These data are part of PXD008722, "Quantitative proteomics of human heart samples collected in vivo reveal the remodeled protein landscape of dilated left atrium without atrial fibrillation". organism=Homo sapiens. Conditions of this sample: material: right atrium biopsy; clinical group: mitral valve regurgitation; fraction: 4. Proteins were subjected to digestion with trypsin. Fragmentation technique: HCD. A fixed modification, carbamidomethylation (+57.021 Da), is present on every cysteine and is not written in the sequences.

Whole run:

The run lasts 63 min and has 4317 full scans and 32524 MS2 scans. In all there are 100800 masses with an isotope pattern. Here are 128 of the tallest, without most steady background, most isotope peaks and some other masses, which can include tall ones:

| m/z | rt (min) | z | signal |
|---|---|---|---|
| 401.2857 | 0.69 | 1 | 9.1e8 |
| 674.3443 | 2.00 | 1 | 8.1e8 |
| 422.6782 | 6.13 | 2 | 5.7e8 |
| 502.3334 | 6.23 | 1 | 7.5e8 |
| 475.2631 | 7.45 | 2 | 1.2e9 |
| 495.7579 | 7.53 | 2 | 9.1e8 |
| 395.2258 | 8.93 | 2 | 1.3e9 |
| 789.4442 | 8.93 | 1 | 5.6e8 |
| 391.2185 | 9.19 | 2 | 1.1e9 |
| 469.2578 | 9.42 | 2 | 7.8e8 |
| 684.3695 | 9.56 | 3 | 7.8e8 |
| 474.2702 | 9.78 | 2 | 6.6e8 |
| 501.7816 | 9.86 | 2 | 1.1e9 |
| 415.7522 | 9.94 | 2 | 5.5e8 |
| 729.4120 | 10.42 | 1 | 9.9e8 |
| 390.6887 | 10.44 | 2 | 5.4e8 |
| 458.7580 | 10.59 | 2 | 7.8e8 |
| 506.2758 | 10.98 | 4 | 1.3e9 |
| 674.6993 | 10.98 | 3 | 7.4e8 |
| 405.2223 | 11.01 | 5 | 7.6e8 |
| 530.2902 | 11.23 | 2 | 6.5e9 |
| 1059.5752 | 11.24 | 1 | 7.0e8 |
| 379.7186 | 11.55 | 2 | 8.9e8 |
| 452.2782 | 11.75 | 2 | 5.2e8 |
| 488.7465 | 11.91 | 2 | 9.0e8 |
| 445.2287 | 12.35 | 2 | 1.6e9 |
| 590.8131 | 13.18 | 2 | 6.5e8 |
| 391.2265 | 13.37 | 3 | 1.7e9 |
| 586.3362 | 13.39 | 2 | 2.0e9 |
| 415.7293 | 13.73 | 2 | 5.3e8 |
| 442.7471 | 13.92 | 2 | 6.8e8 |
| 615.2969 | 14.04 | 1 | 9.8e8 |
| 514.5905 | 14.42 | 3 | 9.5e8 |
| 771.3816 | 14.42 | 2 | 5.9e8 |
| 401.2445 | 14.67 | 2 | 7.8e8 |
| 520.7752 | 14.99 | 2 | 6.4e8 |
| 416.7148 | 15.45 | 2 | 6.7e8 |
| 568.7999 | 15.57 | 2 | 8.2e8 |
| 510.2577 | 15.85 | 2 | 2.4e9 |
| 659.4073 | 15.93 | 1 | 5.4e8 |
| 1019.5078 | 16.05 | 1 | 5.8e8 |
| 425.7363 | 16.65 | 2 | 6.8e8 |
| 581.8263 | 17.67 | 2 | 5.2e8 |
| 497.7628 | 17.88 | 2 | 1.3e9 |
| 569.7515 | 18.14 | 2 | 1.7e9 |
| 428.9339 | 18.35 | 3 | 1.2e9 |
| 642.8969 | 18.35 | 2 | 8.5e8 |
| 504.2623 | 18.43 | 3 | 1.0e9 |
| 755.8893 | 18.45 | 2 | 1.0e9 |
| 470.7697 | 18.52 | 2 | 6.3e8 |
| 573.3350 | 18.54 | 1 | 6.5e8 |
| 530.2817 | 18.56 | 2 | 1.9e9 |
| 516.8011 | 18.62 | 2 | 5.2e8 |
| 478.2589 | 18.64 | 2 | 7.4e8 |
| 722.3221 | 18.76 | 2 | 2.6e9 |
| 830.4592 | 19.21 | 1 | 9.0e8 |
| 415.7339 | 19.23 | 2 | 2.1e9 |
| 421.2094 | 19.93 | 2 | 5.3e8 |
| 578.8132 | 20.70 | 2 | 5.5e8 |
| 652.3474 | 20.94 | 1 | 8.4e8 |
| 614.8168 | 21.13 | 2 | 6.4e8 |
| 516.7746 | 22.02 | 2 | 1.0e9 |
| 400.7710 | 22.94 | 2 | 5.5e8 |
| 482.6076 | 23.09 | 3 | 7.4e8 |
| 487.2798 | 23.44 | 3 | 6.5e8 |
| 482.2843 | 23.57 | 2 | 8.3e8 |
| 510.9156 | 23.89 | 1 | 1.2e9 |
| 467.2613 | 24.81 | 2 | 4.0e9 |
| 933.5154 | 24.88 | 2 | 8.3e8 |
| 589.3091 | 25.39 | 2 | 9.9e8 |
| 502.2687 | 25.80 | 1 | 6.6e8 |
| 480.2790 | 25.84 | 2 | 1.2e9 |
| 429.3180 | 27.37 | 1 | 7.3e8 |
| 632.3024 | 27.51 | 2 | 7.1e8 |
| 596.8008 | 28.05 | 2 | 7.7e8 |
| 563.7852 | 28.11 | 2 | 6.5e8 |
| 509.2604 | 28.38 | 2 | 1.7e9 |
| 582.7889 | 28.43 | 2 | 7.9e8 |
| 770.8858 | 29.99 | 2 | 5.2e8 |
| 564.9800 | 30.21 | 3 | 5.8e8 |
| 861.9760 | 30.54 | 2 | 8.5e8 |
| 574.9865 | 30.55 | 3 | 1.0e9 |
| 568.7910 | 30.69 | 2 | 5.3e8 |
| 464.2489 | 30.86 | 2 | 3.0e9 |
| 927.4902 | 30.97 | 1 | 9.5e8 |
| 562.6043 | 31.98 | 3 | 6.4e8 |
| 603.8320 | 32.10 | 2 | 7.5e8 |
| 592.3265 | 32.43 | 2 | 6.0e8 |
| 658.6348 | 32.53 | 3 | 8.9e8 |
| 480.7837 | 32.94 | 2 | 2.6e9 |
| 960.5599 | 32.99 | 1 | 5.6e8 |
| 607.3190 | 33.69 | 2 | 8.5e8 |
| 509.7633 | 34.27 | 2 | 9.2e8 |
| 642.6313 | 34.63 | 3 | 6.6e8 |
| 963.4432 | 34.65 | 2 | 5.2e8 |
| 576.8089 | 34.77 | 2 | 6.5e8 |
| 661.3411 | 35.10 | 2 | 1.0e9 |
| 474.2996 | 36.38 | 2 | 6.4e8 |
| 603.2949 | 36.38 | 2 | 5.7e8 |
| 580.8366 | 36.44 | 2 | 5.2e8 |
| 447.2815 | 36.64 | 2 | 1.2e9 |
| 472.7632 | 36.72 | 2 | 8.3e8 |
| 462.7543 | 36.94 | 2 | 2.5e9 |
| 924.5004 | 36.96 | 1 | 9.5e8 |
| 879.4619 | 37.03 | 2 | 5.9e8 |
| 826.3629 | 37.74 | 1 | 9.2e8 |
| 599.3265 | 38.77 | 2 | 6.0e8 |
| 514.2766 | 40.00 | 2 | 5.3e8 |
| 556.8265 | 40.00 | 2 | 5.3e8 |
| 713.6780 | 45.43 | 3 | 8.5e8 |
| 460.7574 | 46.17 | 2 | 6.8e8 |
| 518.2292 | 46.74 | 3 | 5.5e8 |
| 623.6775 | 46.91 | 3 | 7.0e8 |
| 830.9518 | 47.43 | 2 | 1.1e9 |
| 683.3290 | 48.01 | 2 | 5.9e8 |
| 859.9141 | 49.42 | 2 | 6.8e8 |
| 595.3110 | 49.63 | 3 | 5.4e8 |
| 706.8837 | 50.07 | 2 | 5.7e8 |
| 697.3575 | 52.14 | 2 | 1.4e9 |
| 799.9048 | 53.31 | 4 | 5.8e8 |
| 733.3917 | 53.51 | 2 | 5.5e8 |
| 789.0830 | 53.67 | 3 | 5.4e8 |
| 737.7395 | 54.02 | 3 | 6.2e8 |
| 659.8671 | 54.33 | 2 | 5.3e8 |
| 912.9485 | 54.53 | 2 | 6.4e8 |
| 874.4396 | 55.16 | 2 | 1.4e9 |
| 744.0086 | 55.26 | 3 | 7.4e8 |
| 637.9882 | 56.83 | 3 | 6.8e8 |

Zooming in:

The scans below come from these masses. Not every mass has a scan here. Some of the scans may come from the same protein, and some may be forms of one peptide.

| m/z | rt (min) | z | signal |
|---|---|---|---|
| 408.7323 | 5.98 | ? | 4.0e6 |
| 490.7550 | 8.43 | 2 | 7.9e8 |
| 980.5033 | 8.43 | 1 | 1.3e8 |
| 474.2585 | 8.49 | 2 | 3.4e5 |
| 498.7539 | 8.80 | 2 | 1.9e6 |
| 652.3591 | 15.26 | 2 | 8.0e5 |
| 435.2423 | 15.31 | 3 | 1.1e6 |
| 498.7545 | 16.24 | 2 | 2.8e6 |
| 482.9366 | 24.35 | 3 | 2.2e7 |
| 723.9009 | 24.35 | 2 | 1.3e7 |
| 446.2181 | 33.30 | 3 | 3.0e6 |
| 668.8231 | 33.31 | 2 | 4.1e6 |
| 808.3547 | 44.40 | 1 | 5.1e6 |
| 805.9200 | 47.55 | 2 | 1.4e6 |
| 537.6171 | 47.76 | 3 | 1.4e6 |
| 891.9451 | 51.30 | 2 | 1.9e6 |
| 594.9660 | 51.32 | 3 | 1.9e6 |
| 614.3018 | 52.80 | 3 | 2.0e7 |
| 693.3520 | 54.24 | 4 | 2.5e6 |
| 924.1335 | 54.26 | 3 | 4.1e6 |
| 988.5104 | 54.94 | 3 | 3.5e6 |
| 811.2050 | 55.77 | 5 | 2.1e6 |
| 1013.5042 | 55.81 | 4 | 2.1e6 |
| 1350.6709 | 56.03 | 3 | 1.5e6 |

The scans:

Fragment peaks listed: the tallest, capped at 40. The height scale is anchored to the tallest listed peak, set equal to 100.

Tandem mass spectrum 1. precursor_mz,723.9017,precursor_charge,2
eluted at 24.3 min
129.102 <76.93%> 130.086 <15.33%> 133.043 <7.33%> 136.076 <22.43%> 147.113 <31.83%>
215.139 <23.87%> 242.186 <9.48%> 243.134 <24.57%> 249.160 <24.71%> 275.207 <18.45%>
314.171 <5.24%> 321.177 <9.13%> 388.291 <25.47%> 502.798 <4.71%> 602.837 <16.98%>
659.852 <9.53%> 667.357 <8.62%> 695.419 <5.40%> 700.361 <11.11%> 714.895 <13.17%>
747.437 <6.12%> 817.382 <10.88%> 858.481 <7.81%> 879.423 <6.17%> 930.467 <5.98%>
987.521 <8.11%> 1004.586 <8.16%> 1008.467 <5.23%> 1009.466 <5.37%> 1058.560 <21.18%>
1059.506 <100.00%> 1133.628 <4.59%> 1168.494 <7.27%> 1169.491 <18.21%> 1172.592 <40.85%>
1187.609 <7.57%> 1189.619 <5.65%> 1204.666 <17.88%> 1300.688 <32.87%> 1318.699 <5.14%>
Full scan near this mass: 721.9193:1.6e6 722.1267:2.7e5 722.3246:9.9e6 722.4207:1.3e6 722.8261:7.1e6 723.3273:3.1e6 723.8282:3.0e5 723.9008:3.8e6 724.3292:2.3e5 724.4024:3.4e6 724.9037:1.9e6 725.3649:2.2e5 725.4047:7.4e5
Putative peptide: LEAQ[+0.9840]TRPFDLKK [0.99]
Fragment annotation:
y1-H2O	129.102
y1-NH3	130.086
y1	147.113
a2	215.139
int(LK)	242.186
b2	243.134
y2	275.207
b3	314.171
y3	388.291
y8(2+)	502.798
y10(2+)	602.837
y11(2+)	667.357
b6	700.361
prec-H2O(2+)	714.895
y6	747.437
y8	1004.586
b9	1059.506
y9	1133.628
b10	1172.592
y10	1204.666
b11	1300.688

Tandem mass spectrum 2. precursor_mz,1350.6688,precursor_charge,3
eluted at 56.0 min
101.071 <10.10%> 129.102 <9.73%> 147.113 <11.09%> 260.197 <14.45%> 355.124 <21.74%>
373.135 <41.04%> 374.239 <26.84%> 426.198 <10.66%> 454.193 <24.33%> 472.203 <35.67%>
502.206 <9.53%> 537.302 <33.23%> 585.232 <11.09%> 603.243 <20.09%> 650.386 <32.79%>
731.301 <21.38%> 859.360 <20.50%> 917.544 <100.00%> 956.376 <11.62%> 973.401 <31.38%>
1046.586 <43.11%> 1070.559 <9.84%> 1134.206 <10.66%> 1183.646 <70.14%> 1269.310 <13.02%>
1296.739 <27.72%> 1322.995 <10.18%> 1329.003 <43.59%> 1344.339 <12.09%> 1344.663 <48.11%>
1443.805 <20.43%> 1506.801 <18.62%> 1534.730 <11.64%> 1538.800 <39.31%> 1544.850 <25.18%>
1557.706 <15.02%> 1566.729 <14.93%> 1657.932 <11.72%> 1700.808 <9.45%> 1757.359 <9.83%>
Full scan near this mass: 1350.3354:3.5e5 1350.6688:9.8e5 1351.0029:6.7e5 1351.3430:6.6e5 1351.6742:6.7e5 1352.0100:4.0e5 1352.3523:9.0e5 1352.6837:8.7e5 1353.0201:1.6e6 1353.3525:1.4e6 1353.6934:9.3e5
Putative peptide: EDQVMQQNPPKFDKIEDM[+15.9949]AMLTFLHEPAVLYNLK via the M+1 peak [0.60]; or EDQVMQQNPPKFDKIEDMAM[+15.9949]LTFLHEPAVLYNLK via the M+1 peak [0.40]
The peaks do not settle the modification site.
Fragment annotation for the leading candidate:
Q immonium	101.071
y1-H2O	129.102
y1	147.113
y2	260.197
b3-H2O	355.124
b3	373.135
y3	374.239
b4-H2O	454.193
b4	472.203
int(MQQN)	502.206
y4	537.302
b5-H2O	585.232
b5	603.243
y5	650.386
b6	731.301
b7	859.360
y8	917.544
b8-NH3	956.376
b8	973.401
y9	1046.586
y10	1183.646
y11	1296.739
prec-CH4SO(3+)	1329.003
prec-H2O(3+)	1344.339
prec-NH3(3+)	1344.663
y12	1443.805
y26-CH4SO(2+)	1506.801
y26(2+)	1538.800
y13	1544.850
b13	1557.706
b26(2+)	1566.729
y14	1657.932

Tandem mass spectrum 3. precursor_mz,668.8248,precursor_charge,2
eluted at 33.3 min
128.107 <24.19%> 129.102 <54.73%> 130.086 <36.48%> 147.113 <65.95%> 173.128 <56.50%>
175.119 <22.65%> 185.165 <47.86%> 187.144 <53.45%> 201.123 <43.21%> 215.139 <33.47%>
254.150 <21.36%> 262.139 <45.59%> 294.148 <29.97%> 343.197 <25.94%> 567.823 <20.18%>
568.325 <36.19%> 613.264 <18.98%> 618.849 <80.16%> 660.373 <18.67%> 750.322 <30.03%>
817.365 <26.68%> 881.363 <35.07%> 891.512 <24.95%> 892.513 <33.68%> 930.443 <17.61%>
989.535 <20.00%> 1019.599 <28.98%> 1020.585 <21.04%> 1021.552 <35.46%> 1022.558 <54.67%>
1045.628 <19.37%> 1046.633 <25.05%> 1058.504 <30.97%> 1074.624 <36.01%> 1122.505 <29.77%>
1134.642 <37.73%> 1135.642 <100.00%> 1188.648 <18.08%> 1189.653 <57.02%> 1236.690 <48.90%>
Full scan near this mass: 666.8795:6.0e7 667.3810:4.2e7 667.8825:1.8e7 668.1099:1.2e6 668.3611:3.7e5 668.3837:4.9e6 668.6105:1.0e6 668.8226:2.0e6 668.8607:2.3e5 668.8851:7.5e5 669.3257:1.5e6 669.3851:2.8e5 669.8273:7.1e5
Putative peptide: LTGAIMHFGN[+0.9840]M[+15.9949]K [0.90]
Fragment annotation:
y1-H2O	129.102
y1-NH3	130.086
y1	147.113
a2	187.144
b2	215.139
b3-H2O	254.150
y2	294.148
b4	343.197
y5	613.264
y6	750.322
y7-CH4SO	817.365
y7	881.363
y8-CH4SO	930.443
y10-CH4SO	1058.504
y10	1122.505

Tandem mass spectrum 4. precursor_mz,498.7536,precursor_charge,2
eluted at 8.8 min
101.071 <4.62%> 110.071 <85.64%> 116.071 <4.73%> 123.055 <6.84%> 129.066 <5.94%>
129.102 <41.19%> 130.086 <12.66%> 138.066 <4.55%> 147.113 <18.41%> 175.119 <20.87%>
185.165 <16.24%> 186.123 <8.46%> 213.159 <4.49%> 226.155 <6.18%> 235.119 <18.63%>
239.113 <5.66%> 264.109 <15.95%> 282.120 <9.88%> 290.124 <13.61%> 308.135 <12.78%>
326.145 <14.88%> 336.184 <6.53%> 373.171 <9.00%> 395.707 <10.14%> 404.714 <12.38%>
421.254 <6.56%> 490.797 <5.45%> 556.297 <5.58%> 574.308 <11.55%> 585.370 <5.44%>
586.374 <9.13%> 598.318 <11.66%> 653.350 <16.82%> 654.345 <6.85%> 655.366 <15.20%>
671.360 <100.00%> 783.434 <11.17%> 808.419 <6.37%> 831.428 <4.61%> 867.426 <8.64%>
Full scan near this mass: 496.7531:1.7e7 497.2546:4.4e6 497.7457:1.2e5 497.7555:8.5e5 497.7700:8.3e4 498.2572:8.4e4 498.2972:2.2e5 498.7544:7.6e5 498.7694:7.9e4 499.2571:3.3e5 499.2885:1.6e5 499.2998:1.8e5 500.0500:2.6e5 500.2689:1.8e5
Putative peptide: STHPH[+15.9949]FVR [0.70]
Fragment annotation:
H immonium	110.071
y1	175.119
int(HP)	235.119
int(TH)	239.113
b3-H2O	308.135
b3	326.145
y5(2+)	336.184
y6(2+)	404.714
y3	421.254
y4-H2O	556.297
y4	574.308
y5	671.360
y6	808.419

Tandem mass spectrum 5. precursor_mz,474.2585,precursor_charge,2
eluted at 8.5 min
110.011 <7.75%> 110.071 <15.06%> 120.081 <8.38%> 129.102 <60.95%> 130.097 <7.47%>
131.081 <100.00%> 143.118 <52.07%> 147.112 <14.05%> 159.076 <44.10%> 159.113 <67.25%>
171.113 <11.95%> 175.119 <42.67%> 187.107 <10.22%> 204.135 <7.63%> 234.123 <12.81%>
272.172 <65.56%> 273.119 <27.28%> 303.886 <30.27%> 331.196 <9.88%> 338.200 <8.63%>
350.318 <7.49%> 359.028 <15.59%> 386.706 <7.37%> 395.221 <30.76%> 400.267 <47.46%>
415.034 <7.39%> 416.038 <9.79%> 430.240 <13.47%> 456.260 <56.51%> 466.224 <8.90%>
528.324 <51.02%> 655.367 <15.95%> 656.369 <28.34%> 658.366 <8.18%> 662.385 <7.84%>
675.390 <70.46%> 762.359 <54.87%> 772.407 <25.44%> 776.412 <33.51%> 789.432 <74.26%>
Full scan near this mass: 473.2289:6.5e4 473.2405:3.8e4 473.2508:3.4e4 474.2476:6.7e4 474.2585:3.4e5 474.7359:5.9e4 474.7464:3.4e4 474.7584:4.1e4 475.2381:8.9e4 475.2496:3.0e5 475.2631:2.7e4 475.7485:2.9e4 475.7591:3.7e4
Putative peptide: SANFQKPR [0.99]
Fragment annotation:
F immonium	120.081
a2	131.081
b2	159.076
y1	175.119
y2	272.172
b3	273.119
y5(2+)	338.200
y6-NH3(2+)	386.706
y6(2+)	395.221
y3	400.267
y4	528.324
y5-NH3	658.366
y5	675.390
y6-NH3	772.407
y6	789.432

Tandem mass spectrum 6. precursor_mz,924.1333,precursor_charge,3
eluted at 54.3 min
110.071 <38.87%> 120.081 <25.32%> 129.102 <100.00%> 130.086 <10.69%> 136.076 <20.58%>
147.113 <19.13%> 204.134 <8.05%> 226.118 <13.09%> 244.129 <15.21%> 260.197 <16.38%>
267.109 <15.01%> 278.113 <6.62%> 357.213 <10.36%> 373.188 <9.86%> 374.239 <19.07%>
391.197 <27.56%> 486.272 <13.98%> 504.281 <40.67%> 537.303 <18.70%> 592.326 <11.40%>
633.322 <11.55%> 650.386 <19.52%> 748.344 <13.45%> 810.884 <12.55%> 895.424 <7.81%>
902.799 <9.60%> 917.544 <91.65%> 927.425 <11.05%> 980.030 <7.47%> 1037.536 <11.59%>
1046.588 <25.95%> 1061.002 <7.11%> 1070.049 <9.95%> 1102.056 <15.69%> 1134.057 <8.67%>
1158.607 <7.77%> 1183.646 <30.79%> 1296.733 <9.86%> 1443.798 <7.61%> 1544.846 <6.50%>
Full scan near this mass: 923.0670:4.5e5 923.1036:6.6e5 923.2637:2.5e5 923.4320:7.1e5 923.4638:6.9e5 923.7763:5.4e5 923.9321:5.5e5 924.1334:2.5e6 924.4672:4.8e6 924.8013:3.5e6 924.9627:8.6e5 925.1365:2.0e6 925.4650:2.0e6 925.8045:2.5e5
Putative peptide: FDKIEDM[+15.9949]AM[+15.9949]LTFLHEPAVLYNLK [0.99]
Fragment annotation:
H immonium	110.071
F immonium	120.081
y1-H2O	129.102
y1-NH3	130.086
Y immonium	136.076
y1	147.113
b4-NH3(2+)	244.129
y2	260.197
int(HE)	267.109
int(YN)	278.113
y3-NH3	357.213
b3-H2O	373.188
y3	374.239
b3	391.197
b4-H2O	486.272
b4	504.281
y4	537.303
y10(2+)	592.326
b5	633.322
y5	650.386
b6	748.344
prec-CH4SO(3+)	902.799
y8	917.544
b15(2+)	927.425
y9	1046.588
b18(2+)	1061.002
y19-CH4SO(2+)	1102.056
y19(2+)	1134.057
y10	1183.646
y11	1296.733
y12	1443.798
y13	1544.846

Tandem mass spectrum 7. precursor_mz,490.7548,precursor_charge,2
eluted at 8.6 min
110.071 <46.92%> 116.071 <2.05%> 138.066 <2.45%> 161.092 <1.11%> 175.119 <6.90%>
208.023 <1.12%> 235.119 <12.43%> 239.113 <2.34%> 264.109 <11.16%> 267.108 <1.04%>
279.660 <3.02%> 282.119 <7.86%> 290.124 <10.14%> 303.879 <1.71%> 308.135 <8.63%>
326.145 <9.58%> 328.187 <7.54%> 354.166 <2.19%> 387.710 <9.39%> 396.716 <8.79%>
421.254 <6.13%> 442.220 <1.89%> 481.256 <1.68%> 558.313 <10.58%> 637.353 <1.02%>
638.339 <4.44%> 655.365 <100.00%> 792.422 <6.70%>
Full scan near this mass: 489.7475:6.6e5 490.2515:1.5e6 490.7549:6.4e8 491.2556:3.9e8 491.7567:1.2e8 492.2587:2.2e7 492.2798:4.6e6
Putative peptide: STHPHFVR [0.99]
Fragment annotation:
H immonium	110.071
a2	161.092
y1	175.119
int(HP)	235.119
int(TH)	239.113
y4(2+)	279.660
b3-H2O	308.135
b3	326.145
y5(2+)	328.187
b6(2+)	354.166
y6(2+)	396.716
y3	421.254
int(PHFV)	481.256
y4	558.313
y5-NH3	638.339
y5	655.365
y6	792.422

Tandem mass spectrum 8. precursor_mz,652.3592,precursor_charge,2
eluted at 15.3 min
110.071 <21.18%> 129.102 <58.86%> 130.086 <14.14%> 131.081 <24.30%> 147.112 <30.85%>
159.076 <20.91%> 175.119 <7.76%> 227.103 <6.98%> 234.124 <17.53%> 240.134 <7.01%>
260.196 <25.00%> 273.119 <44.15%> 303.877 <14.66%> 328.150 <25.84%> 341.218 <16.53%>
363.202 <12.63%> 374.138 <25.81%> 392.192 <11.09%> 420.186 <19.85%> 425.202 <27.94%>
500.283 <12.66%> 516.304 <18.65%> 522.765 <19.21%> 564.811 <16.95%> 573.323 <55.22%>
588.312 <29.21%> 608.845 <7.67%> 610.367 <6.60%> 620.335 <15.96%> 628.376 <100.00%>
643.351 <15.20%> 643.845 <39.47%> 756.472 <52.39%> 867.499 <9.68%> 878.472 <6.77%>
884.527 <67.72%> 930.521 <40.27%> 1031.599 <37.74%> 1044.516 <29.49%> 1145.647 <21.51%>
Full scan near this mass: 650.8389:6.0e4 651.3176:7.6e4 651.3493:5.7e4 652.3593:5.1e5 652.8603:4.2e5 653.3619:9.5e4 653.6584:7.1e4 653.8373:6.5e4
Relative to scan 5, the neutral mass is about 356.20 Da heavier. Shared peaks include that scan's b2 and b3. Moved by the same mass, divided by the ion's charge: that scan's y2 to 628.376 (y5 here), y3 to 756.472 (y6 here), y4 to 884.527 (y7 here), y5 to 1031.599 (y8 here), y5(2+) to 516.304 (y8(2+) here).
Putative peptide: SANFQKPRN[+0.9840]IK [0.95]
Fragment annotation:
y1-H2O	129.102
y1-NH3	130.086
a2	131.081
y1	147.112
b2	159.076
y2	260.196
b3	273.119
a4	392.192
b4	420.186
y8(2+)	516.304
b9(2+)	522.765
y9-NH3(2+)	564.811
y9(2+)	573.323
y10(2+)	608.845
y5	628.376
prec-H2O(2+)	643.351
prec-NH3(2+)	643.845
y6	756.472
y7-NH3	867.499
y7	884.527
y8	1031.599
b9	1044.516
y9	1145.647

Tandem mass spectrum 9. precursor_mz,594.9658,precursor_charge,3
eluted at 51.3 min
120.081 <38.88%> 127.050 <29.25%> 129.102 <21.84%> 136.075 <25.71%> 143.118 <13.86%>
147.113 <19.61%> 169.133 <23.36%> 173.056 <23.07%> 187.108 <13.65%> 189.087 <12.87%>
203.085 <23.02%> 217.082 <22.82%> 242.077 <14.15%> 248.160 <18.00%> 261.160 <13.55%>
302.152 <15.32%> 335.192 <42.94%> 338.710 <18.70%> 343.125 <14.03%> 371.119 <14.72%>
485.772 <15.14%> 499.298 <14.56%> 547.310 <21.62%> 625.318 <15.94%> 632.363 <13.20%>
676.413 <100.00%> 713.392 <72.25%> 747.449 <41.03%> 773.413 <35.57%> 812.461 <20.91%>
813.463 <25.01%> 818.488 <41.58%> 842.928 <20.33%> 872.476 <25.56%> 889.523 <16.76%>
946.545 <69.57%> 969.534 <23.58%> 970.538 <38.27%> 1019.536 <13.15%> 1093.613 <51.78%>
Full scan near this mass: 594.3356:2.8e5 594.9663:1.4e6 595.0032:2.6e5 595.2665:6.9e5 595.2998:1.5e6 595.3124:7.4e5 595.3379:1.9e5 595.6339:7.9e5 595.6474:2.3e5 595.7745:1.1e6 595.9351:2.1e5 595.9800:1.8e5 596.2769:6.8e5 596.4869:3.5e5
Putative peptide: GDSEMAVFGAAAPYLRK [0.99]
Fragment annotation:
F immonium	120.081
y1-H2O	129.102
Y immonium	136.075
y1	147.113
b2	173.056
int(SE-CO)	189.087
int(MA)	203.085
int(SE)	217.082
b3-H2O	242.077
int(MAV)	302.152
y5(2+)	338.710
b4-H2O	371.119
y10(2+)	547.310
y12(2+)	632.363
y5	676.413
y6	747.449
y7	818.488
y8	889.523
y9	946.545
y10	1093.613
Probable second peptide in the scan: RTGAIVDVPVGEELLGR, charge 3, m/z 594.34; its peaks: b5 499.298, b7 713.392, y7 773.413, b8 812.461, y8 872.476, y9 969.534

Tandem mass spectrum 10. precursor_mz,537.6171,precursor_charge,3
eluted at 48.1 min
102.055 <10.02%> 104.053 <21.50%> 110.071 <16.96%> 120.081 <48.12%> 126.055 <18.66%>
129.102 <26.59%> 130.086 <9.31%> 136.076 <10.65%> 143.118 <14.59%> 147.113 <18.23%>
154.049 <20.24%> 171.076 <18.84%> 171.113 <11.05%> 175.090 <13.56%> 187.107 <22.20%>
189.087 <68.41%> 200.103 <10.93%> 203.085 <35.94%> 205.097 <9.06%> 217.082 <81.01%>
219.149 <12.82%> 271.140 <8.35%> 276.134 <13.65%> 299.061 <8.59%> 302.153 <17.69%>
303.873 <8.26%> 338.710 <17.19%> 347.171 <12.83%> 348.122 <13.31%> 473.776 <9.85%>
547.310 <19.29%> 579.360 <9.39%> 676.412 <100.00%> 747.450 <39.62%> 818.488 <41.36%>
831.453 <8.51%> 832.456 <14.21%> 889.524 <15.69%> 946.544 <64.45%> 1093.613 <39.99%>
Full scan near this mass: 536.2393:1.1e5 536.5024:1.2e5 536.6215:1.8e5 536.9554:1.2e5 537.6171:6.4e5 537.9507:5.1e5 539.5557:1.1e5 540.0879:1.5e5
Relative to scan 9, this peptide measures about 172.05 Da lighter. The peaks in common include scan 9's y5, y5(2+), y6, y7, y8, y9, y10 and y10(2+).
Putative peptide: SEMAVFGAAAPYLRK [0.99]
Fragment annotation:
E immonium	102.055
M immonium	104.053
F immonium	120.081
y1-H2O	129.102
y1-NH3	130.086
Y immonium	136.076
int(AV-CO)	143.118
y1	147.113
int(AV)	171.113
int(MA-CO)	175.090
a2	189.087
int(GAA)	200.103
int(MA)	203.085
int(FG)	205.097
b2	217.082
int(GAAA)	271.140
int(FGA)	276.134
int(MAV)	302.153
y5(2+)	338.710
int(FGAA)	347.171
b3	348.122
y9(2+)	473.776
y10(2+)	547.310
y4	579.360
y5	676.412
y6	747.450
y7	818.488
y8	889.524
y9	946.544
y10	1093.613

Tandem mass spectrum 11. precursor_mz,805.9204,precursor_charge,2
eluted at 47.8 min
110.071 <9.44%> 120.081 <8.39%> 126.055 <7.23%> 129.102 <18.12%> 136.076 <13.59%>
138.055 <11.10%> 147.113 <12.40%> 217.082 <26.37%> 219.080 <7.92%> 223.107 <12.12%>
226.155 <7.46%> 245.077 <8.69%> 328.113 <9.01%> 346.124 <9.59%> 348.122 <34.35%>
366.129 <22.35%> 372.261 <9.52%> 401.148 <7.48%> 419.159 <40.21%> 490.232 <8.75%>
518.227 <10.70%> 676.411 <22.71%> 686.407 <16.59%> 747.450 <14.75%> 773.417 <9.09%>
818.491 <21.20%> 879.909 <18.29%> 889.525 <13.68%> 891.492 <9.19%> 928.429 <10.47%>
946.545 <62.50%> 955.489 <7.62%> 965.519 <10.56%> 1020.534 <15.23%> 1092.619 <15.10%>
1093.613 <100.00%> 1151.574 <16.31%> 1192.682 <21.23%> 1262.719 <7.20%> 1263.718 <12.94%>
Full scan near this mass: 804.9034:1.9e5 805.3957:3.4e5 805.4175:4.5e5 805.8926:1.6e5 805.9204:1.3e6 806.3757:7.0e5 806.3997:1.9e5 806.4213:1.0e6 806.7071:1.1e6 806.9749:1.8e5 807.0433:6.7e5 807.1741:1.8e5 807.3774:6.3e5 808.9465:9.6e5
The same neutral mass as scan 10, at another charge and at about the same time. Recurring here: that scan's b3, y1, y5, y6, y7, y8, y9 and y10.
Putative peptide: SEMAVFGAAAPYLRK [0.99]
Fragment annotation:
F immonium	120.081
y1-H2O	129.102
Y immonium	136.076
y1	147.113
b2	217.082
b3	348.122
b4-H2O	401.148
b4	419.159
a5	490.232
b5	518.227
y5	676.411
y6	747.450
y7	818.491
y8	889.525
y9	946.545
y10	1093.613
y11	1192.682
y12	1263.718

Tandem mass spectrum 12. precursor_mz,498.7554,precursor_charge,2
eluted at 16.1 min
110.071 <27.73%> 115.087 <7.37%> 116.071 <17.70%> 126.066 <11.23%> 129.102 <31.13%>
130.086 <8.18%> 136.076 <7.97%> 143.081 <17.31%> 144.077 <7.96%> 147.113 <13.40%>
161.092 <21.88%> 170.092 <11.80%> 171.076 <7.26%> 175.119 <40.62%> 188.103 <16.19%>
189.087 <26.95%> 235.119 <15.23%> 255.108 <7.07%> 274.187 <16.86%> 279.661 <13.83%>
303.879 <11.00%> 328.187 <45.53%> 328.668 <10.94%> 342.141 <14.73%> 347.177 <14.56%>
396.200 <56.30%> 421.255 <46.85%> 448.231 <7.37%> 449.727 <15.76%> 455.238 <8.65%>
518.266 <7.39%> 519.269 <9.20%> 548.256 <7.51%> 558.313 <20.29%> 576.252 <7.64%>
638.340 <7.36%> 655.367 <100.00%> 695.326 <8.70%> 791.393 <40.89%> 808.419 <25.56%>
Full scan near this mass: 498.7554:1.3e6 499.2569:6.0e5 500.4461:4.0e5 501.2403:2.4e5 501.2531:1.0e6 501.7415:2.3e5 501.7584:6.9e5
Compared with scan 7, this peptide measures about 16.00 Da heavier. The peaks in common include scan 7's y1, y3, y4, y4(2+), y5 and y5(2+). Shifted by that mass: that scan's b3 to 342.141, y6 to 808.419.
Putative peptide: STH[+15.9949]PHFVR [0.90]
Fragment annotation:
H immonium	110.071
a2	161.092
b2-H2O	171.076
y1	175.119
b2	189.087
int(PH)	235.119
int(TH[+15.9949])	255.108
y2	274.187
y4(2+)	279.661
y5(2+)	328.187
b3	342.141
y6-NH3(2+)	396.200
y3	421.255
y7(2+)	455.238
a5	548.256
y4	558.313
b5	576.252
y5-NH3	638.340
y5	655.367
y6-NH3	791.393
y6	808.419

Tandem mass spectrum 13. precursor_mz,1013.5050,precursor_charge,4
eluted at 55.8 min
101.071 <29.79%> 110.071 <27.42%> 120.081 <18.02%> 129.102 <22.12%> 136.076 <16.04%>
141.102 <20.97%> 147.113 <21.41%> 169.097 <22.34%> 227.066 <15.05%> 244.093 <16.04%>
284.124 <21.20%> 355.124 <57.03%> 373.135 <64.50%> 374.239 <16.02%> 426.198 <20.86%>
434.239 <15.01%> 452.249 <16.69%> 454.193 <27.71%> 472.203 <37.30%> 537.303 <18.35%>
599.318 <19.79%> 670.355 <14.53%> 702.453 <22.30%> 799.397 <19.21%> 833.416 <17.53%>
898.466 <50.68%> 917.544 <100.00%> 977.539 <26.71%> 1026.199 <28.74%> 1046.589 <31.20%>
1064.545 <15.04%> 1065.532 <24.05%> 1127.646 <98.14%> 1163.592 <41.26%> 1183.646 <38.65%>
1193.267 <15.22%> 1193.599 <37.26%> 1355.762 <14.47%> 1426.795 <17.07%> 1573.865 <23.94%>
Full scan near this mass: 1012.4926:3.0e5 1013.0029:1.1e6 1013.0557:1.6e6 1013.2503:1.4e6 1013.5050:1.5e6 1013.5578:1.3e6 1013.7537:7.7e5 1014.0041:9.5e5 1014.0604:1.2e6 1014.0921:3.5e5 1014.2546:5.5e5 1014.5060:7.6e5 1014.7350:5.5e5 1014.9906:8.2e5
Putative peptide: EDQVMQQNPPKFDKIEDMAM[+15.9949]LTFLHEPAVLYNLK via the M+2 peak [0.40]; or EDQVMQQNPPKFDKIEDM[+15.9949]AMLTFLHEPAVLYNLK via the M+2 peak [0.40]; or EDQVM[+15.9949]QQNPPKFDKIEDMAMLTFLHEPAVLYNLK via the M+2 peak [0.05]
The peaks do not settle the modification site.
Fragment annotation for the leading candidate:
Q immonium	101.071
H immonium	110.071
F immonium	120.081
y1-H2O	129.102
Y immonium	136.076
int(PA-CO)	141.102
y1	147.113
int(PA)	169.097
b2-H2O	227.066
int(DQ)	244.093
b3-H2O	355.124
b3	373.135
y3	374.239
b4-H2O	454.193
b4	472.203
y4	537.303
y8	917.544
y26(3+)	1026.199
y9	1046.589
y10	1183.646
y30(3+)	1193.267
y30(3+)+i	1193.599

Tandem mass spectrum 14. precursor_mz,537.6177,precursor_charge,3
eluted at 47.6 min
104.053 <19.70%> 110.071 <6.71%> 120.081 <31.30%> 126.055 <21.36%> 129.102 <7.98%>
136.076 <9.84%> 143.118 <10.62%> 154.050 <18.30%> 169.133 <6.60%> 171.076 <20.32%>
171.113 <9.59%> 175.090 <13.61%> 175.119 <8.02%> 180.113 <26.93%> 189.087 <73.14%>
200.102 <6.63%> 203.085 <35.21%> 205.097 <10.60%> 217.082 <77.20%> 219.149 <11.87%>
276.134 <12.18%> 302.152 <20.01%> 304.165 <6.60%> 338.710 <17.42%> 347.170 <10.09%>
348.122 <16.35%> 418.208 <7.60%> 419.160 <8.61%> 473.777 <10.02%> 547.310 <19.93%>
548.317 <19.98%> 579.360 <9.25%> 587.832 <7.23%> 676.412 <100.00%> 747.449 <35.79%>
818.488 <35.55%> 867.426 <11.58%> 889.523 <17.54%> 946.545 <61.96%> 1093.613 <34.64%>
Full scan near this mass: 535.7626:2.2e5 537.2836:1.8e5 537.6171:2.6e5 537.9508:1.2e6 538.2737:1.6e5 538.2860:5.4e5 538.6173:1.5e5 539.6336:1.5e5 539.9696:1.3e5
The same precursor as scan 10. The peaks in common include scan 10's y5(2+), y6, y7, y8, y9, y9(2+), y10 and y10(2+).
Putative peptide: SEMAVFGAAAPYLRK [0.99]
Fragment annotation:
M immonium	104.053
F immonium	120.081
y1-H2O	129.102
Y immonium	136.076
int(AV-CO)	143.118
int(AV)	171.113
int(MA-CO)	175.090
a2	189.087
int(GAA)	200.102
int(MA)	203.085
int(FG)	205.097
b2	217.082
int(FGA)	276.134
int(MAV)	302.152
int(VFG)	304.165
y5(2+)	338.710
int(FGAA)	347.170
b3	348.122
b4	419.160
y9(2+)	473.777
y10(2+)	547.310
y4	579.360
y5	676.412
y6	747.449
y7	818.488
y8	889.523
y9	946.545
y10	1093.613

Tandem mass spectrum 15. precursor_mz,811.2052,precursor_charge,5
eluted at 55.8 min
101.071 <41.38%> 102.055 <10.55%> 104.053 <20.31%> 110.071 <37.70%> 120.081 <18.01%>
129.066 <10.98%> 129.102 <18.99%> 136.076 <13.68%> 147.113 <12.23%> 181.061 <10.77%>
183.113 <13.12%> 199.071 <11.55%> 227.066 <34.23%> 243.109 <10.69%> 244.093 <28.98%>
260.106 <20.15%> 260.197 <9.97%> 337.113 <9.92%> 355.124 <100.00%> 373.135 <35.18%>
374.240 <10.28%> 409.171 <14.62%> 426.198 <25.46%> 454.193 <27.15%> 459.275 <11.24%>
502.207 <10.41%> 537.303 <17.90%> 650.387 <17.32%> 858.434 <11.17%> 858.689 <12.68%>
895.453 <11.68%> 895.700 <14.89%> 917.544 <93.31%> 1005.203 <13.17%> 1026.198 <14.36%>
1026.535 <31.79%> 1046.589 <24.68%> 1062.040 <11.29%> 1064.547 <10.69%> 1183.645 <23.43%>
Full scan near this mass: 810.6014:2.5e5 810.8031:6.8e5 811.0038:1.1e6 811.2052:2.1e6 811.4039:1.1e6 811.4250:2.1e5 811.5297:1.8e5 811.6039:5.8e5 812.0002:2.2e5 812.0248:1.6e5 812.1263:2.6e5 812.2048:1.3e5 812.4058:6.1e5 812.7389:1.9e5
Putative peptide: EDQVMQQNPPKFDKIEDMAM[+15.9949]LTFLHEPAVLYNLK via the M+3 peak [0.35]; or EDQVMQQNPPKFDKIEDM[+15.9949]AMLTFLHEPAVLYNLK via the M+3 peak [0.30]; or EDQVM[+15.9949]QQNPPKFDKIEDMAMLTFLHEPAVLYNLK via the M+3 peak [0.15]
The peaks do not settle the modification site.
Fragment annotation for the leading candidate:
Q immonium	101.071
a1	102.055
M immonium	104.053
H immonium	110.071
F immonium	120.081
y1-H2O	129.102
Y immonium	136.076
y1	147.113
b2-H2O	227.066
int(QN)	243.109
int(DQ)	244.093
int(MQ)	260.106
y2	260.197
b3-H2O	355.124
b3	373.135
y3	374.240
b4-H2O	454.193
y8(2+)	459.275
int(MQQN)	502.207
y4	537.303
y5	650.387
y8	917.544
y26(3+)	1026.198
y26(3+)+i	1026.535
y9	1046.589
y10	1183.645

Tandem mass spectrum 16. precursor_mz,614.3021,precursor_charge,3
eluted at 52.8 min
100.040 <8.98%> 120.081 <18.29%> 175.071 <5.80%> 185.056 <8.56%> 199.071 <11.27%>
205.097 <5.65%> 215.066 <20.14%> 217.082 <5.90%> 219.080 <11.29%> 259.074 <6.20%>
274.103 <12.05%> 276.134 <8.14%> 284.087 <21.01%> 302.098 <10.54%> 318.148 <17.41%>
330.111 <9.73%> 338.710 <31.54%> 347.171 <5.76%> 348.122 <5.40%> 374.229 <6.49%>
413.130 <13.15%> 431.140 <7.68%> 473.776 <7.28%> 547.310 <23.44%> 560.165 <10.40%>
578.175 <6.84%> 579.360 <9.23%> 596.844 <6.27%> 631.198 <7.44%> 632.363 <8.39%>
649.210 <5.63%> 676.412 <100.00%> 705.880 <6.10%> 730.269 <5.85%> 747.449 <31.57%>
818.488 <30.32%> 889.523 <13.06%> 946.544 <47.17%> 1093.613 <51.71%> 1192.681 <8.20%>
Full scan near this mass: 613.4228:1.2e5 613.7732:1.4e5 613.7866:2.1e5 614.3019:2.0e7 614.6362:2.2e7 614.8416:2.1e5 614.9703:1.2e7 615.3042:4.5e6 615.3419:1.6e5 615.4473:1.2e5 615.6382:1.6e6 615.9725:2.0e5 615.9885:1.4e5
Against scan 9, this peptide measures about 58.01 Da heavier. Shared peaks include that scan's y5(2+), y6, y7, y8, y9, y10, y10(2+) and y12(2+).
Putative peptide: [+42.0106]-GDSEM[+15.9949]AVFGAAAPYLRK [0.99]
Fragment annotation:
b1	100.040
F immonium	120.081
int(SE-H2O)	199.071
int(FG)	205.097
b2	215.066
int(SE)	217.082
int(M[+15.9949]A)	219.080
a3	274.103
int(FGA)	276.134
b3-H2O	284.087
b3	302.098
int(M[+15.9949]AV)	318.148
int(EM[+15.9949]A-H2O)	330.111
y5(2+)	338.710
int(FGAA)	347.171
int(EM[+15.9949]A)	348.122
y6(2+)	374.229
b4-H2O	413.130
b4	431.140
y9(2+)	473.776
y10(2+)	547.310
b5-H2O	560.165
b5	578.175
y4	579.360
y11(2+)	596.844
b6-H2O	631.198
y12(2+)	632.363
b6	649.210
y5	676.412
y13(2+)	705.880
b7-H2O	730.269
y6	747.449
y7	818.488
y8	889.523
y9	946.544
y10	1093.613
y11	1192.681

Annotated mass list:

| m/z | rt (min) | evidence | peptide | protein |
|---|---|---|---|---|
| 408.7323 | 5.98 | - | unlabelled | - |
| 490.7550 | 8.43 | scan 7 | STHPHFVR | MYH7 (or a close relative) |
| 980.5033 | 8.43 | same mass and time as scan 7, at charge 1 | STHPHFVR | MYH7 (or a close relative) |
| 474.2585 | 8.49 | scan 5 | SANFQKPR | MYH7 |
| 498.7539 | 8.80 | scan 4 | STHPH[+15.9949]FVR (uncertain) | MYH7 (or a close relative), if the peptide is right |
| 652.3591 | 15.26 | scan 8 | SANFQKPRN[+0.9840]IK | MYH7 |
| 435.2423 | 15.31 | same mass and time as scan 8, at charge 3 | SANFQKPRN[+0.9840]IK | MYH7 |
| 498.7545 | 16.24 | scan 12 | STH[+15.9949]PHFVR | MYH7 (or a close relative) |
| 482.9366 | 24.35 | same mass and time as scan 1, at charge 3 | LEAQ[+0.9840]TRPFDLKK | MYH7 |
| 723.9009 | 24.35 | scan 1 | LEAQ[+0.9840]TRPFDLKK | MYH7 |
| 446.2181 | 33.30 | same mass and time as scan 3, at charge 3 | LTGAIMHFGN[+0.9840]M[+15.9949]K | MYH7 (or a close relative) |
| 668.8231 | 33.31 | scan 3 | LTGAIMHFGN[+0.9840]M[+15.9949]K | MYH7 (or a close relative) |
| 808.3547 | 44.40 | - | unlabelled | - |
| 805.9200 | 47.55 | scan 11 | SEMAVFGAAAPYLRK | MYH7 |
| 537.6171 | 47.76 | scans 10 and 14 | SEMAVFGAAAPYLRK | MYH7 |
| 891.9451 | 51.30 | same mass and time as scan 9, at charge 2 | GDSEMAVFGAAAPYLRK | MYH7 |
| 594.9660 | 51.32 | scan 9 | GDSEMAVFGAAAPYLRK | MYH7 |
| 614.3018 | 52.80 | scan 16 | [+42.0106]-GDSEM[+15.9949]AVFGAAAPYLRK | MYH7 |
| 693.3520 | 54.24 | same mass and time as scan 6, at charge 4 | FDKIEDM[+15.9949]AM[+15.9949]LTFLHEPAVLYNLK | MYH7 |
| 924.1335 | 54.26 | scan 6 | FDKIEDM[+15.9949]AM[+15.9949]LTFLHEPAVLYNLK | MYH7 |
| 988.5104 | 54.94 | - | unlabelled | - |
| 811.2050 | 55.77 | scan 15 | EDQVMQQNPPKFDKIEDMAM[+15.9949]LTFLHEPAVLYNLK via the M+3 peak (site uncertain) | MYH7 |
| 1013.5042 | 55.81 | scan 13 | EDQVMQQNPPKFDKIEDMAM[+15.9949]LTFLHEPAVLYNLK via the M+2 peak (site uncertain) | MYH7 |
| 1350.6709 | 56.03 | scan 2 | EDQVMQQNPPKFDKIEDM[+15.9949]AMLTFLHEPAVLYNLK via the M+1 peak (site uncertain) | MYH7 |

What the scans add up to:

- Scans 1, 2, 3, 5, 6, 7, 8, 9, 10, 11, 12, 13, 14, 15 and 16: 9 peptides of Myosin-7 (MYH7, P12883). These scans cover residues 2-18, 24-35, 73-106, 352-363, 560-570 and 664-671 of its 1935 residues. 2 of the peptides could also come from a close relative. Scan 4 may belong here too.